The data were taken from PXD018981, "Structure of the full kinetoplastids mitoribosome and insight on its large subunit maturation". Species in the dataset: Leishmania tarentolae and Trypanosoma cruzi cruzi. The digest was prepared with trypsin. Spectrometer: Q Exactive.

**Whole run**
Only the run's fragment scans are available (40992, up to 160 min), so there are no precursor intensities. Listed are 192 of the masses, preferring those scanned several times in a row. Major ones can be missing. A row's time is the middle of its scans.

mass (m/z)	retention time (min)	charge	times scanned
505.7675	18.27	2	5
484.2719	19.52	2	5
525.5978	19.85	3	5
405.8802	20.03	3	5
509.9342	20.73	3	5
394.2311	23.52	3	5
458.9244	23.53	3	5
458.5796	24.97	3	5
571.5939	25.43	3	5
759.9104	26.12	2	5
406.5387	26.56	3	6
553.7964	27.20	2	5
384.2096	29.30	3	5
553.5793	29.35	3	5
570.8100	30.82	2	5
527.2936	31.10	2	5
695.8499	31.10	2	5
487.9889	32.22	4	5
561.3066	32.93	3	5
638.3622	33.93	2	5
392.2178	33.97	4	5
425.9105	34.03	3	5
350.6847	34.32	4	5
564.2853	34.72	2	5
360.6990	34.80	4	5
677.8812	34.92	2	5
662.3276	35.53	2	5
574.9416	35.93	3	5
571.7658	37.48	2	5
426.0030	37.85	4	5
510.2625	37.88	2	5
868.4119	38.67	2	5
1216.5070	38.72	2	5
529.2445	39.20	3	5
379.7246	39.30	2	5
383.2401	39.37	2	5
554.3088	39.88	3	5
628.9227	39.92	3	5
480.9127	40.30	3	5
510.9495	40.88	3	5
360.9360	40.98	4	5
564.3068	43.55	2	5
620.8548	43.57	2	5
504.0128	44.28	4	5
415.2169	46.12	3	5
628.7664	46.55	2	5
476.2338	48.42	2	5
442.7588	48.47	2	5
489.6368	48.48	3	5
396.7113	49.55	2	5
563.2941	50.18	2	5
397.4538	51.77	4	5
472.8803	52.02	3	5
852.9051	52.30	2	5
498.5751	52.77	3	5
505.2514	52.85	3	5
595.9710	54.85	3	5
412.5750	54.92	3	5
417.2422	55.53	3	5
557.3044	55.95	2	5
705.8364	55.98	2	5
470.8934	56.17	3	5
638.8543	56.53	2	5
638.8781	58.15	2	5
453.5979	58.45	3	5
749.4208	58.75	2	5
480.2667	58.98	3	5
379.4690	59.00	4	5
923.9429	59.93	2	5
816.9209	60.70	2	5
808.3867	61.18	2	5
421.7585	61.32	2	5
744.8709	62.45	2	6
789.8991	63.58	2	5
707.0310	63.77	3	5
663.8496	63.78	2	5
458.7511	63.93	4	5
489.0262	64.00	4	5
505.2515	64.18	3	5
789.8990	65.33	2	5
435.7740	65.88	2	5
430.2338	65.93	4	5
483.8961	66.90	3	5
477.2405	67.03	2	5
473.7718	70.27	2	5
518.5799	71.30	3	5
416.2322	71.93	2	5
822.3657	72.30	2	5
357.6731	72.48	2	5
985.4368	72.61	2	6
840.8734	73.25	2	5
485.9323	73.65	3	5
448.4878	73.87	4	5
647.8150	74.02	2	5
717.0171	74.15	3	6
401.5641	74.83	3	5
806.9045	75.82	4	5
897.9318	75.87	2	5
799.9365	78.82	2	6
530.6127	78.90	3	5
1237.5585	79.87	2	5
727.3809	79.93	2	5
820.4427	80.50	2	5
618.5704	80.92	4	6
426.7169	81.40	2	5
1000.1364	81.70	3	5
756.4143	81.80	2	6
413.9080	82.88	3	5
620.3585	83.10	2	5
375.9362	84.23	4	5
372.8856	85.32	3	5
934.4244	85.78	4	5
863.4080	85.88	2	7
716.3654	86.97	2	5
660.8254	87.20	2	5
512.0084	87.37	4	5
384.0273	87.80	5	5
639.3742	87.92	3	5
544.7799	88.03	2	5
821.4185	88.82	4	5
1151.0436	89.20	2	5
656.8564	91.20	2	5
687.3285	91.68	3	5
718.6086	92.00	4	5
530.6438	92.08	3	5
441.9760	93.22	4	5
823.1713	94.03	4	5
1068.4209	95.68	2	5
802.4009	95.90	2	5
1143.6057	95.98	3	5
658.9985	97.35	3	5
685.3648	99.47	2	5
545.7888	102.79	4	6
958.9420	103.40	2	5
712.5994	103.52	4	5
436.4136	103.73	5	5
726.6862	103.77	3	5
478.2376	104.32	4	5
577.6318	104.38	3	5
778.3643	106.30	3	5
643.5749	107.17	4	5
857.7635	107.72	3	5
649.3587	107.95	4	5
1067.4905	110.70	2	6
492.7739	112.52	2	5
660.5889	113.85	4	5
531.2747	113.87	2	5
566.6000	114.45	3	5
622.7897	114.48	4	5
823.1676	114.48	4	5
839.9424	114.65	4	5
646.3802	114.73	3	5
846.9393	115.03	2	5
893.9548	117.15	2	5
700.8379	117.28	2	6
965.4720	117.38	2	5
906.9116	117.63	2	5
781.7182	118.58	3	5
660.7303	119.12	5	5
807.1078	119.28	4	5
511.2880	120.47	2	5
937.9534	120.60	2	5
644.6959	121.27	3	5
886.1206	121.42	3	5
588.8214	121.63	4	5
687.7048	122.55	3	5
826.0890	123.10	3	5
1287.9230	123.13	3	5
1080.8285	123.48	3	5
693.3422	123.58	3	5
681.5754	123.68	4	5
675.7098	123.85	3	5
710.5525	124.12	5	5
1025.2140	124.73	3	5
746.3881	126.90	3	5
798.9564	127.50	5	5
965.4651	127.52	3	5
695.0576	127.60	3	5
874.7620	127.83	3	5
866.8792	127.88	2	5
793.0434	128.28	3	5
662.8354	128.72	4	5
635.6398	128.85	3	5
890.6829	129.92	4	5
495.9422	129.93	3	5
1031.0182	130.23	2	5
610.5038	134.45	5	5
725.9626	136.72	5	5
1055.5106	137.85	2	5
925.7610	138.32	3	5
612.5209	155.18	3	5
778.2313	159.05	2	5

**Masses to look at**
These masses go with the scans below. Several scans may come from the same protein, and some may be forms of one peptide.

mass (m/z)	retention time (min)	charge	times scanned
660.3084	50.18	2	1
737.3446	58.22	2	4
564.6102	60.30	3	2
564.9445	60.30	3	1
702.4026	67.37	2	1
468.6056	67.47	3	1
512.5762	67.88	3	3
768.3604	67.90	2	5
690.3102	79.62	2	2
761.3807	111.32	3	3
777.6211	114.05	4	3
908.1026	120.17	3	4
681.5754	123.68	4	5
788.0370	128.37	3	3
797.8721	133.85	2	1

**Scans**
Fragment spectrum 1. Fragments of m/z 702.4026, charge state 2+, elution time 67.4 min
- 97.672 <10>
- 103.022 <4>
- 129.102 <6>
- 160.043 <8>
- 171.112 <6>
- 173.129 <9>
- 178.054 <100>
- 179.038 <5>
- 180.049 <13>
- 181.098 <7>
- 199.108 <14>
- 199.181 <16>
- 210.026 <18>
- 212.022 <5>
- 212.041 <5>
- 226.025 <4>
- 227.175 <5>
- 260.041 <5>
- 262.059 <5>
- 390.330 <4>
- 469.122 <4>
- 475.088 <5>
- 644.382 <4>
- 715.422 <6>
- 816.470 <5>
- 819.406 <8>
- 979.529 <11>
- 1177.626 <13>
Rank 1: LLPTYTAGNRGLK [probable]
Peak assignments:
129.102 → y1-H2O
199.181 → a2
227.175 → b2
644.382 → y6
715.422 → y7
816.470 → y8
979.529 → y9
1177.626 → y11

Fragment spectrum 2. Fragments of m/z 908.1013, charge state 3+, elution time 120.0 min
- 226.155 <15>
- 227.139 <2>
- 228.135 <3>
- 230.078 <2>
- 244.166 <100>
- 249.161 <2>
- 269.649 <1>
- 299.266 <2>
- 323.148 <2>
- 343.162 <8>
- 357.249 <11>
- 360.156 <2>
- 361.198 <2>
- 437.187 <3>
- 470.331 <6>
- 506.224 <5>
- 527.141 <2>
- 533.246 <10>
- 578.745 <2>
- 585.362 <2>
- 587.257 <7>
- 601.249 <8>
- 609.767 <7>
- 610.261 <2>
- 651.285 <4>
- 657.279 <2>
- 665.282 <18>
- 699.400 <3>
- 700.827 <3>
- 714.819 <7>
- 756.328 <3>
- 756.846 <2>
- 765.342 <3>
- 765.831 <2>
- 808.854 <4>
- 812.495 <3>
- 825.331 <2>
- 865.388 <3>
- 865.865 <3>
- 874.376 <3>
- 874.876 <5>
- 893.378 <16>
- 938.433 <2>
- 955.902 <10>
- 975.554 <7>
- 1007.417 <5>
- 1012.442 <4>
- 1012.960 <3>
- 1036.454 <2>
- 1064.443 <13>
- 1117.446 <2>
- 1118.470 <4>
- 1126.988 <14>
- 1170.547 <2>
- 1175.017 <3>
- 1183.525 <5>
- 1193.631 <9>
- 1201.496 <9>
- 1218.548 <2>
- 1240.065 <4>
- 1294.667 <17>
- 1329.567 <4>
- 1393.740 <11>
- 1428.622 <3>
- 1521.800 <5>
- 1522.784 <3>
Rank 1: GFRGDGSTDNGHQVTSMYLNDLLPK [confident]
Peak assignments:
226.155 → y2-H2O
227.139 → y2-NH3
228.135 → QV internal
230.078 → DN internal
244.166 → y2
323.148 → GHQ internal
343.162 → LND internal
357.249 → y3
361.198 → b3
437.187 → NGHQ internal
470.331 → y4
506.224 → YLND internal
533.246 → b5
585.362 → y5
601.249 → b12++
665.282 → b13++
699.400 → y6
714.819 → b14++
756.328 → b15-H2O++
765.342 → b15++
808.854 → b16++
812.495 → y7
865.865 → b17-NH3++
874.376 → b17++
874.876 → b17++ iso1
893.378 → b9
955.902 → b18++
975.554 → y8
1007.417 → b10
1012.442 → b19++
1064.443 → b11
1118.470 → b21-NH3++
1126.988 → b21++
1175.017 → b22-NH3++
1183.525 → b22++
1193.631 → y10
1201.496 → b12
1240.065 → b23++
1294.667 → y11
1329.567 → b13
1393.740 → y12
1428.622 → b14
1521.800 → y13

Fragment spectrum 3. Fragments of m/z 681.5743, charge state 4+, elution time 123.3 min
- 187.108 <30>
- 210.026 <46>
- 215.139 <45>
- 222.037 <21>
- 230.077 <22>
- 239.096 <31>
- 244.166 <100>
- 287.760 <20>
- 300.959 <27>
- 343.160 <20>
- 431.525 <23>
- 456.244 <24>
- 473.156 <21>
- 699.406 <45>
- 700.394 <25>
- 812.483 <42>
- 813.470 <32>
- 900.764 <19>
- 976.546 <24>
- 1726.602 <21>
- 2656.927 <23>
Rank 1: GFRGDGSTDN[+0.9840]GHQVTSMYLNDLLPK [possible] or GFRGDGSTDNGHQVTSMYLN[+0.9840]DLLPK [unlikely]
Peak assignments for the leading candidate:
230.077 → GDG internal
244.166 → y2
343.160 → LND internal
456.244 → LNDL internal
699.406 → y6
812.483 → y7

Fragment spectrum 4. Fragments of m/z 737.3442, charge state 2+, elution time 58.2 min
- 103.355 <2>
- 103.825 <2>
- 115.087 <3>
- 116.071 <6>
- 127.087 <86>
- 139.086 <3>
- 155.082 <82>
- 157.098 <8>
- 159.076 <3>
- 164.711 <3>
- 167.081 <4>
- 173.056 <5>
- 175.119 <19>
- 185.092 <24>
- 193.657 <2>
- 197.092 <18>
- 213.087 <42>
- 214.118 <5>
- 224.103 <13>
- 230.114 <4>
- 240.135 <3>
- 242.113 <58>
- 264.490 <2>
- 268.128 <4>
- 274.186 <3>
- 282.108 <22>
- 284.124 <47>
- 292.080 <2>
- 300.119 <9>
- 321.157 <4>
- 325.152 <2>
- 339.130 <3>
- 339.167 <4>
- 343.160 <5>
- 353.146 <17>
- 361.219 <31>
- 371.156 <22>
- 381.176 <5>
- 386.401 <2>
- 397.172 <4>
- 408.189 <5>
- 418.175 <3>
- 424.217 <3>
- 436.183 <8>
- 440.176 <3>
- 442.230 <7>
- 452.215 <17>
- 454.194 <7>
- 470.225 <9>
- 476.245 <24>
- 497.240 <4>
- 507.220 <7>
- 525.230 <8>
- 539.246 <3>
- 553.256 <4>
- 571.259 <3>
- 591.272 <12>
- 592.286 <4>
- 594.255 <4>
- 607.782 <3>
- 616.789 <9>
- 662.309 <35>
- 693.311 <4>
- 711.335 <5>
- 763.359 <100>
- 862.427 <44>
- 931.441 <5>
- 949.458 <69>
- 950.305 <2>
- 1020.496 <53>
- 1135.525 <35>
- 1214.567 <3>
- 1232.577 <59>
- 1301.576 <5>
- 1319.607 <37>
Rank 1: GPSPDASVTADDSVR [confident]
Peak assignments:
127.087 → a2
155.082 → b2
157.098 → PS-CO internal
159.076 → AS internal
167.081 → PS-H2O internal
175.119 → y1
185.092 → PS internal
213.087 → PD internal
214.118 → a3
224.103 → b3-H2O
242.113 → b3
274.186 → y2
282.108 → SPD-H2O internal
284.124 → PDA internal
300.119 → SPD internal
321.157 → b4-H2O
339.167 → b4
361.219 → y3
371.156 → SPDA internal
397.172 → PSPD internal
436.183 → b5-H2O
454.194 → b5
470.225 → PDASV internal
476.245 → y4
507.220 → b6-H2O
525.230 → b6
591.272 → y5
594.255 → b7-H2O
607.782 → y12-H2O++
616.789 → y12++
662.309 → y6
711.335 → b8
763.359 → y7
862.427 → y8
931.441 → y9-H2O
949.458 → y9
1020.496 → y10
1135.525 → y11
1214.567 → y12-H2O
1232.577 → y12
1319.607 → y13

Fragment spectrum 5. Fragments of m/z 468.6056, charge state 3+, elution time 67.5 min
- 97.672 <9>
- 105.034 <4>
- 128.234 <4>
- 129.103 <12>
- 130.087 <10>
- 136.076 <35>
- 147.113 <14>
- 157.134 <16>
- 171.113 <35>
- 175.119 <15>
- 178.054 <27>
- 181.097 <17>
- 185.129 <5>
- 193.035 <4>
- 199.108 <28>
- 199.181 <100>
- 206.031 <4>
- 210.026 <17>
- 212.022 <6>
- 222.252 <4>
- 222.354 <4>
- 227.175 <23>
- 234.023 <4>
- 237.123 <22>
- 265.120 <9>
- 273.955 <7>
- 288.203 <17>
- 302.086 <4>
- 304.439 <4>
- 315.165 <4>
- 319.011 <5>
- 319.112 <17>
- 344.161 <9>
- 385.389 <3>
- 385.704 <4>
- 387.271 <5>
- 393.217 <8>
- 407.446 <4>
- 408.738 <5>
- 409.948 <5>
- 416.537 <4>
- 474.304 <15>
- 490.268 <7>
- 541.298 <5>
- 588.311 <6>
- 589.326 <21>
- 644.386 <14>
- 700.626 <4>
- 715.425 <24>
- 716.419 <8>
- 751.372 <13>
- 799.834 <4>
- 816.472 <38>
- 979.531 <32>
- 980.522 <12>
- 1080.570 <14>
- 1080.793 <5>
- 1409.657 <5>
The same neutral mass as scan 1, in a different charge state and at about the same time. Recurring here: scan 1's b2, y6, y7, y8 and y9.
Rank 1: LLPTYTAGNRGLK [confident]
Peak assignments:
129.103 → y1-H2O
130.087 → y1-NH3
136.076 → Imm-Y
147.113 → y1
171.113 → GL internal
181.097 → PT-H2O internal
199.108 → PT internal
199.181 → a2
227.175 → b2
237.123 → TY-CO internal
265.120 → TY internal
393.217 → y11+++
408.738 → y8++
490.268 → y9++
589.326 → y11++
644.386 → y6
715.425 → y7
816.472 → y8
979.531 → y9
1080.570 → y10

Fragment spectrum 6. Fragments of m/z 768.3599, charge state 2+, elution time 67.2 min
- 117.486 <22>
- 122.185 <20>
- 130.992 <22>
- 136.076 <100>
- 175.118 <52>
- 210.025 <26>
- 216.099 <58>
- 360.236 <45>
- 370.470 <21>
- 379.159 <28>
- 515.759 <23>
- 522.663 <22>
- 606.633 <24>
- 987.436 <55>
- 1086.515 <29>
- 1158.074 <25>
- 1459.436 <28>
Rank 1: NTYAVAYDYDGKR [confident]
Peak assignments:
136.076 → Imm-Y
175.118 → y1
216.099 → b2
360.236 → y3
379.159 → b3
987.436 → y8
1086.515 → y9

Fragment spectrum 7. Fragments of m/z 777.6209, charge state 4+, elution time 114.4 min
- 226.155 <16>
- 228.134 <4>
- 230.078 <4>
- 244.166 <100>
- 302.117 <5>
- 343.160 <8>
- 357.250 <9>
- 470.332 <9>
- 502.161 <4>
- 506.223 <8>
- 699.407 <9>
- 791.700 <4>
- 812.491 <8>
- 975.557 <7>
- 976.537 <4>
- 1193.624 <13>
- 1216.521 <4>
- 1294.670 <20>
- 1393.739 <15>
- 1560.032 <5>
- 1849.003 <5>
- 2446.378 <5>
Relative to scan 2, the neutral mass is about 385.17 Da heavier. Recurring here: that scan's y3, y4, y6, y7, y8, y10, y11 and y12.
Rank 1: GGDRGFRGDGSTDNGHQVTSMYLNDLLPK [probable]
Peak assignments:
226.155 → y2-H2O
228.134 → QV internal
230.078 → b3
244.166 → y2
343.160 → LND internal
357.250 → y3
470.332 → y4
506.223 → YLND internal
699.407 → y6
812.491 → y7
975.557 → y8
1193.624 → y10
1294.670 → y11
1393.739 → y12

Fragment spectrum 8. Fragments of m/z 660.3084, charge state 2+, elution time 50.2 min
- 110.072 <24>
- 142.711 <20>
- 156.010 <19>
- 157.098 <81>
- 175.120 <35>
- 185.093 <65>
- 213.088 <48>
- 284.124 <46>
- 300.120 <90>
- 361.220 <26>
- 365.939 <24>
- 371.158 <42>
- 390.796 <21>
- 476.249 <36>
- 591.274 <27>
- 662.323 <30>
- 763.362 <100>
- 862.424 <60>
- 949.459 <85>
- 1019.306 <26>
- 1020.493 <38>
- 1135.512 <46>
Relative to scan 4, this peptide measures about 154.07 Da lighter. Recurring here: scan 4's y4, y5, y6, y7, y8, y9, y10 and y11. Moved by the same mass: that scan's b4 to 185.093 (b2 here), b5 to 300.120 (b3 here), b6 to 371.158 (b4 here).
Rank 1: SPDASVTADDSVR [confident]
Peak assignments:
157.098 → a2
175.120 → y1
185.093 → b2
213.088 → PD internal
284.124 → PDA internal
300.120 → b3
361.220 → y3
371.158 → b4
476.249 → y4
591.274 → y5
662.323 → y6
763.362 → y7
862.424 → y8
949.459 → y9
1020.493 → y10
1135.512 → y11

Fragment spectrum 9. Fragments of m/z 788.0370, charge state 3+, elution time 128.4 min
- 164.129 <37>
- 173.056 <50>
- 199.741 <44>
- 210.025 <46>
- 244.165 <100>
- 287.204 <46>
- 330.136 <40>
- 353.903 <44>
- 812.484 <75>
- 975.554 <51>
Compared with scan 2, the neutral mass is about 360.19 Da lighter. Recurring here: that scan's y2, y7 and y8. Moved by the same mass: that scan's b5 to 173.056 (b2 here).
Rank 1: GDGSTDNGHQVTSMYLNDLLPK [possible]
Peak assignments:
173.056 → b2
244.165 → y2
812.484 → y7
975.554 → y8

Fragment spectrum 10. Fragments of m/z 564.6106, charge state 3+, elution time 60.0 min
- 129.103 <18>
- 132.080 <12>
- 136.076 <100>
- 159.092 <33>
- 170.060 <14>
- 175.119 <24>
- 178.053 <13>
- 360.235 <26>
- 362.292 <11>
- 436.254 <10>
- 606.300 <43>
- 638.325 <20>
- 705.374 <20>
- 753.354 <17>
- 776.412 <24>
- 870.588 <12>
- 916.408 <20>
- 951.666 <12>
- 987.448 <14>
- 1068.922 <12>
Compared with scan 6, the neutral mass is about 156.10 Da heavier. Recurring here: that scan's y1, y3 and y8.
Rank 1: RNTYAVAYDYDGKR [confident]
Peak assignments:
136.076 → Imm-Y
175.119 → y1
360.235 → y3
606.300 → b5
638.325 → y5
705.374 → b6
753.354 → y6
776.412 → b7
916.408 → y7
987.448 → y8

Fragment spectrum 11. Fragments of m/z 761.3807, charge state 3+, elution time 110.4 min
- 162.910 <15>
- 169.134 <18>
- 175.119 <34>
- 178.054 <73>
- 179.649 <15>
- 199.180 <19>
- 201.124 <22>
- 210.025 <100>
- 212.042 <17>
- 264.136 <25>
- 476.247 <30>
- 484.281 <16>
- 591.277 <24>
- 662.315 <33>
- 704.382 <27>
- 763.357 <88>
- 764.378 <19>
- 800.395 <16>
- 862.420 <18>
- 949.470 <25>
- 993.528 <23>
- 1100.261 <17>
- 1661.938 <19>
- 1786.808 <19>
Compared with scan 4, this peptide measures about 808.45 Da heavier. Recurring here: scan 4's y1, y4, y5, y6, y7, y8 and y9.
Rank 1: FGYSLLKGPSPDASVTADDSVR [probable]
Peak assignments:
175.119 → y1
476.247 → y4
591.277 → y5
662.315 → y6
763.357 → y7
862.420 → y8
949.470 → y9

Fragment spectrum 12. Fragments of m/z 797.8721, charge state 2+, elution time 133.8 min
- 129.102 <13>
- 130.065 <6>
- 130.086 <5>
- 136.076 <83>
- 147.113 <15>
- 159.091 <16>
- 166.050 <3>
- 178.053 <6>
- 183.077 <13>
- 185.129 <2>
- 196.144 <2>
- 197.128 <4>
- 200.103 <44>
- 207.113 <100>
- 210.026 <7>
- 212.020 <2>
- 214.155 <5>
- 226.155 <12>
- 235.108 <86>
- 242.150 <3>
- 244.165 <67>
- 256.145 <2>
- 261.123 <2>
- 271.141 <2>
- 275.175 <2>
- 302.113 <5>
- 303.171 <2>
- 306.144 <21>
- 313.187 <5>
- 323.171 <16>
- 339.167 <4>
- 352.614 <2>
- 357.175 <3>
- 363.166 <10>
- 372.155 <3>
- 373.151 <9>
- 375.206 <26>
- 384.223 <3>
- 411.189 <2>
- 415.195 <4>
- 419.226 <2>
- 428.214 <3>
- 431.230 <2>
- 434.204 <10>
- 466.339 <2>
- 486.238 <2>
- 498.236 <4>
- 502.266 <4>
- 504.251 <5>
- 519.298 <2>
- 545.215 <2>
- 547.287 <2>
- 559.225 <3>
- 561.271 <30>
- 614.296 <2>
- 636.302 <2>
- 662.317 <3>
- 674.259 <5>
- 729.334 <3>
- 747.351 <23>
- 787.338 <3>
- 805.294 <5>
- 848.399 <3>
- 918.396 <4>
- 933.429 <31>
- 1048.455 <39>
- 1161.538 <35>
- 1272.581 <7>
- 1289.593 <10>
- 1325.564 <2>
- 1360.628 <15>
Rank 1: AYAQLDWWGEMPK [confident]
Peak assignments:
129.102 → y1-H2O
130.086 → y1-NH3
136.076 → Imm-Y
147.113 → y1
159.091 → Imm-W
200.103 → AQ internal
207.113 → a2
214.155 → QL-CO internal
226.155 → y2-H2O
235.108 → b2
242.150 → QL internal
244.165 → y2
302.113 → DW internal
306.144 → b3
313.187 → AQL internal
357.175 → QLD internal
363.166 → YAQ internal
373.151 → WGE internal
375.206 → y3
415.195 → LDW internal
428.214 → AQLD internal
434.204 → b4
486.238 → y4-H2O
504.251 → y4
545.215 → DWWG internal
547.287 → b5
561.271 → y5
636.302 → y10-H2O++
662.317 → b6
729.334 → y6-H2O
747.351 → y6
848.399 → b7
933.429 → y7
1048.455 → y8
1161.538 → y9
1272.581 → y10-NH3
1289.593 → y10
1360.628 → y11

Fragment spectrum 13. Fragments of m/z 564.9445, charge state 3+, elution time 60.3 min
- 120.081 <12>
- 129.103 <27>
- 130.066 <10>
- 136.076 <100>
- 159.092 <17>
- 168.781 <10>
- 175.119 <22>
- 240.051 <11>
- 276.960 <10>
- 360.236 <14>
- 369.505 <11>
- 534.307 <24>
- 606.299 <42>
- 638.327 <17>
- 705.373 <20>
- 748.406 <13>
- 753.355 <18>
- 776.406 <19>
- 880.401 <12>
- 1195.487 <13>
Rank 1: RNTYAVAYDYDGKR selected as M+1 [confident]
Peak assignments:
136.076 → Imm-Y
175.119 → y1
360.236 → y3
606.299 → b5
638.327 → y5
705.373 → b6
753.355 → y6
776.406 → b7

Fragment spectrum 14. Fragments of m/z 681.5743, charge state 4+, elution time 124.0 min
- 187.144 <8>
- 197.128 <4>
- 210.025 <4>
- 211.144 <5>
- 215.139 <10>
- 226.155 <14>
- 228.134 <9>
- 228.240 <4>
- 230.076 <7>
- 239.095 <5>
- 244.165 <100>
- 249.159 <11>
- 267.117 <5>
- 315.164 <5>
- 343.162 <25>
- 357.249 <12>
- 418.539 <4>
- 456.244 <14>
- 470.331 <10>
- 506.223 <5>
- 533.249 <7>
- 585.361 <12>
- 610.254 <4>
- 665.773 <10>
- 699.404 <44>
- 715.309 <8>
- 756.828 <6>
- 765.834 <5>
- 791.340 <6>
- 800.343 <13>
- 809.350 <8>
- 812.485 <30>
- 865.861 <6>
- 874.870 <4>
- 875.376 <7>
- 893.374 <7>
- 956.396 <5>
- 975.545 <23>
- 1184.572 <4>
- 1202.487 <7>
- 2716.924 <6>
Against scan 2, the neutral mass is about 0.99 Da heavier. Recurring here: scan 2's b9, y2, y3, y4, y5, y6, y7 and y8. Moved by the same mass, divided by the ion's charge: that scan's b12 to 1202.487, b13++ to 665.773, b14++ to 715.309, b15++ to 765.834, b16++ to 809.350.
Rank 1: GFRGDGSTDN[+0.9840]GHQVTSMYLNDLLPK [probable]
Peak assignments:
211.144 → LP internal
226.155 → y2-H2O
228.134 → QV internal
230.076 → ND internal
244.165 → y2
343.162 → LND internal
357.249 → y3
456.244 → LNDL internal
470.331 → y4
506.223 → YLND internal
533.249 → b5
585.361 → y5
665.773 → b13++
699.404 → y6
715.309 → b14++
756.828 → b15-H2O++
765.834 → b15++
800.343 → b16-H2O++
809.350 → b16++
812.485 → y7
865.861 → b17-H2O++
874.870 → b17++
875.376 → b17++ iso1
893.374 → b9
956.396 → b18++
975.545 → y8
1202.487 → b12

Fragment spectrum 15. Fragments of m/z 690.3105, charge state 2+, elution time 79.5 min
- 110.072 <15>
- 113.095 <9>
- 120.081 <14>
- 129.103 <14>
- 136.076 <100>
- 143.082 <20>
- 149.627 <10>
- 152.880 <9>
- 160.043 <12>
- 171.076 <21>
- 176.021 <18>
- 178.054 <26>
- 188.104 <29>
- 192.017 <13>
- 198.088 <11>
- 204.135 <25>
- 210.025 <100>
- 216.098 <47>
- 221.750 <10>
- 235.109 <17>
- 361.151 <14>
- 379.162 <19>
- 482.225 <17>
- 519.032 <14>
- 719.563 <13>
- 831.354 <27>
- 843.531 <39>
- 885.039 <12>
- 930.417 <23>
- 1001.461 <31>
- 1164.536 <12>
Compared with scan 6, this peptide measures about 156.10 Da lighter. Recurring here: scan 6's b2 and b3. Shifted by that mass: scan 6's y3 to 204.135 (y2 here), y8 to 831.354 (y7 here), y9 to 930.417 (y8 here).
Rank 1: NTYAVAYDYDGK [confident]
Peak assignments:
129.103 → y1-H2O
136.076 → Imm-Y
188.104 → a2
198.088 → b2-H2O
204.135 → y2
216.098 → b2
235.109 → YA internal
361.151 → b3-H2O
379.162 → b3
482.225 → y4
831.354 → y7
930.417 → y8
1001.461 → y9

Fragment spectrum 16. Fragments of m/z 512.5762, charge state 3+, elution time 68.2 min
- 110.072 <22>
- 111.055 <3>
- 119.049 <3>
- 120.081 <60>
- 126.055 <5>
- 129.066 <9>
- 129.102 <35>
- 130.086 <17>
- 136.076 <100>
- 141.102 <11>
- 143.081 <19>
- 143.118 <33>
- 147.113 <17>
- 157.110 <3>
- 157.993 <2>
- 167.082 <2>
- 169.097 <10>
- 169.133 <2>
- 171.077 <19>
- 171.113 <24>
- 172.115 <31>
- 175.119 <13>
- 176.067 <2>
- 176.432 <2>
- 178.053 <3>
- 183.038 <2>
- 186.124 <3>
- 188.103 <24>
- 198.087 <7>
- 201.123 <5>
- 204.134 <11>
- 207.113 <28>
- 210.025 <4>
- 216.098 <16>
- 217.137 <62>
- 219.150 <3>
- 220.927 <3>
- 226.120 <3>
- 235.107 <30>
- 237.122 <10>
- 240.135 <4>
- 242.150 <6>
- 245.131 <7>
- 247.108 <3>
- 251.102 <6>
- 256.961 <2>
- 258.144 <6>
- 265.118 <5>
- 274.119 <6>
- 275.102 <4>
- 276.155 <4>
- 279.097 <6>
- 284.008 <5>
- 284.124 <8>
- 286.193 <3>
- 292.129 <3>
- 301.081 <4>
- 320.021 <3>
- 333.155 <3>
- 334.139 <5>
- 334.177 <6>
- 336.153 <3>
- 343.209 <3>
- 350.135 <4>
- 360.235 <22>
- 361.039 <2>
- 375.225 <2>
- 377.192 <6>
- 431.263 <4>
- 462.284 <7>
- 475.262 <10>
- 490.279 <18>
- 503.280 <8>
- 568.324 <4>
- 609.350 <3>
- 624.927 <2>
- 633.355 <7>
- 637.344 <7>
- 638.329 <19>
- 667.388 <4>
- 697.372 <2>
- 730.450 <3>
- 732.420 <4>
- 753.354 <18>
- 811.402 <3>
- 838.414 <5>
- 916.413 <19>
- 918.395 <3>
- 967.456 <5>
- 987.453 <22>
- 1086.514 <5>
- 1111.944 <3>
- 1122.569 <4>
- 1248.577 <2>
The same neutral mass as scan 6, in a different charge state. Recurring here: that scan's b2, y1, y3, y8 and y9.
Rank 1: NTYAVAYDYDGKR [confident]
Peak assignments:
136.076 → Imm-Y
157.110 → y1-H2O
175.119 → y1
188.103 → a2
198.087 → b2-H2O
216.098 → b2
242.150 → AVA internal
334.177 → YAV internal
336.153 → TYA internal
343.209 → y3-NH3
350.135 → AYD internal
360.235 → y3
475.262 → y4
638.329 → y5
753.354 → y6
916.413 → y7
987.453 → y8
1086.514 → y9

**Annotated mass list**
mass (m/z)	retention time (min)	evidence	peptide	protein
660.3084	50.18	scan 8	SPDASVTADDSVR	Uncharacterized protein (A0A640K7X8)
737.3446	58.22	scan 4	GPSPDASVTADDSVR	Uncharacterized protein (A0A640K7X8)
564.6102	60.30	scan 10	RNTYAVAYDYDGKR	Uncharacterized protein (A0A640K7X8)
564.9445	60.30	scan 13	RNTYAVAYDYDGKR selected as M+1	Uncharacterized protein (A0A640K7X8)
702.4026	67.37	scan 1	LLPTYTAGNRGLK	Uncharacterized protein (A0A640K7X8)
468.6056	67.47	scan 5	LLPTYTAGNRGLK	Uncharacterized protein (A0A640K7X8)
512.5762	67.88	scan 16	NTYAVAYDYDGKR	Uncharacterized protein (A0A640K7X8)
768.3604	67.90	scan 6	NTYAVAYDYDGKR	Uncharacterized protein (A0A640K7X8)
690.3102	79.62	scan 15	NTYAVAYDYDGK	Uncharacterized protein (A0A640K7X8)
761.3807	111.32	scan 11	FGYSLLKGPSPDASVTADDSVR	Uncharacterized protein (A0A640K7X8)
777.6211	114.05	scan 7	GGDRGFRGDGSTDNGHQVTSMYLNDLLPK	Uncharacterized protein (A0A640K7X8)
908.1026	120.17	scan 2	GFRGDGSTDNGHQVTSMYLNDLLPK	Uncharacterized protein (A0A640K7X8)
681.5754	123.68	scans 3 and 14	GFRGDGSTDN[+0.9840]GHQVTSMYLNDLLPK	Uncharacterized protein (A0A640K7X8)
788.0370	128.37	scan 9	GDGSTDNGHQVTSMYLNDLLPK (uncertain)	Uncharacterized protein (A0A640K7X8), if the peptide is right
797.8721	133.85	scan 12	AYAQLDWWGEMPK	Uncharacterized protein (A0A640K7X8)

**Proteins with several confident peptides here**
- Scans 1, 2, 4, 5, 6, 7, 8, 10, 11, 12, 13, 14, 15 and 16: 10 peptides of Uncharacterized protein (LtaPh_0503500, A0A640K7X8). These scans cover residues 202-236 and 251-306 of its 375 residues. Scans 3 and 9 may belong here too.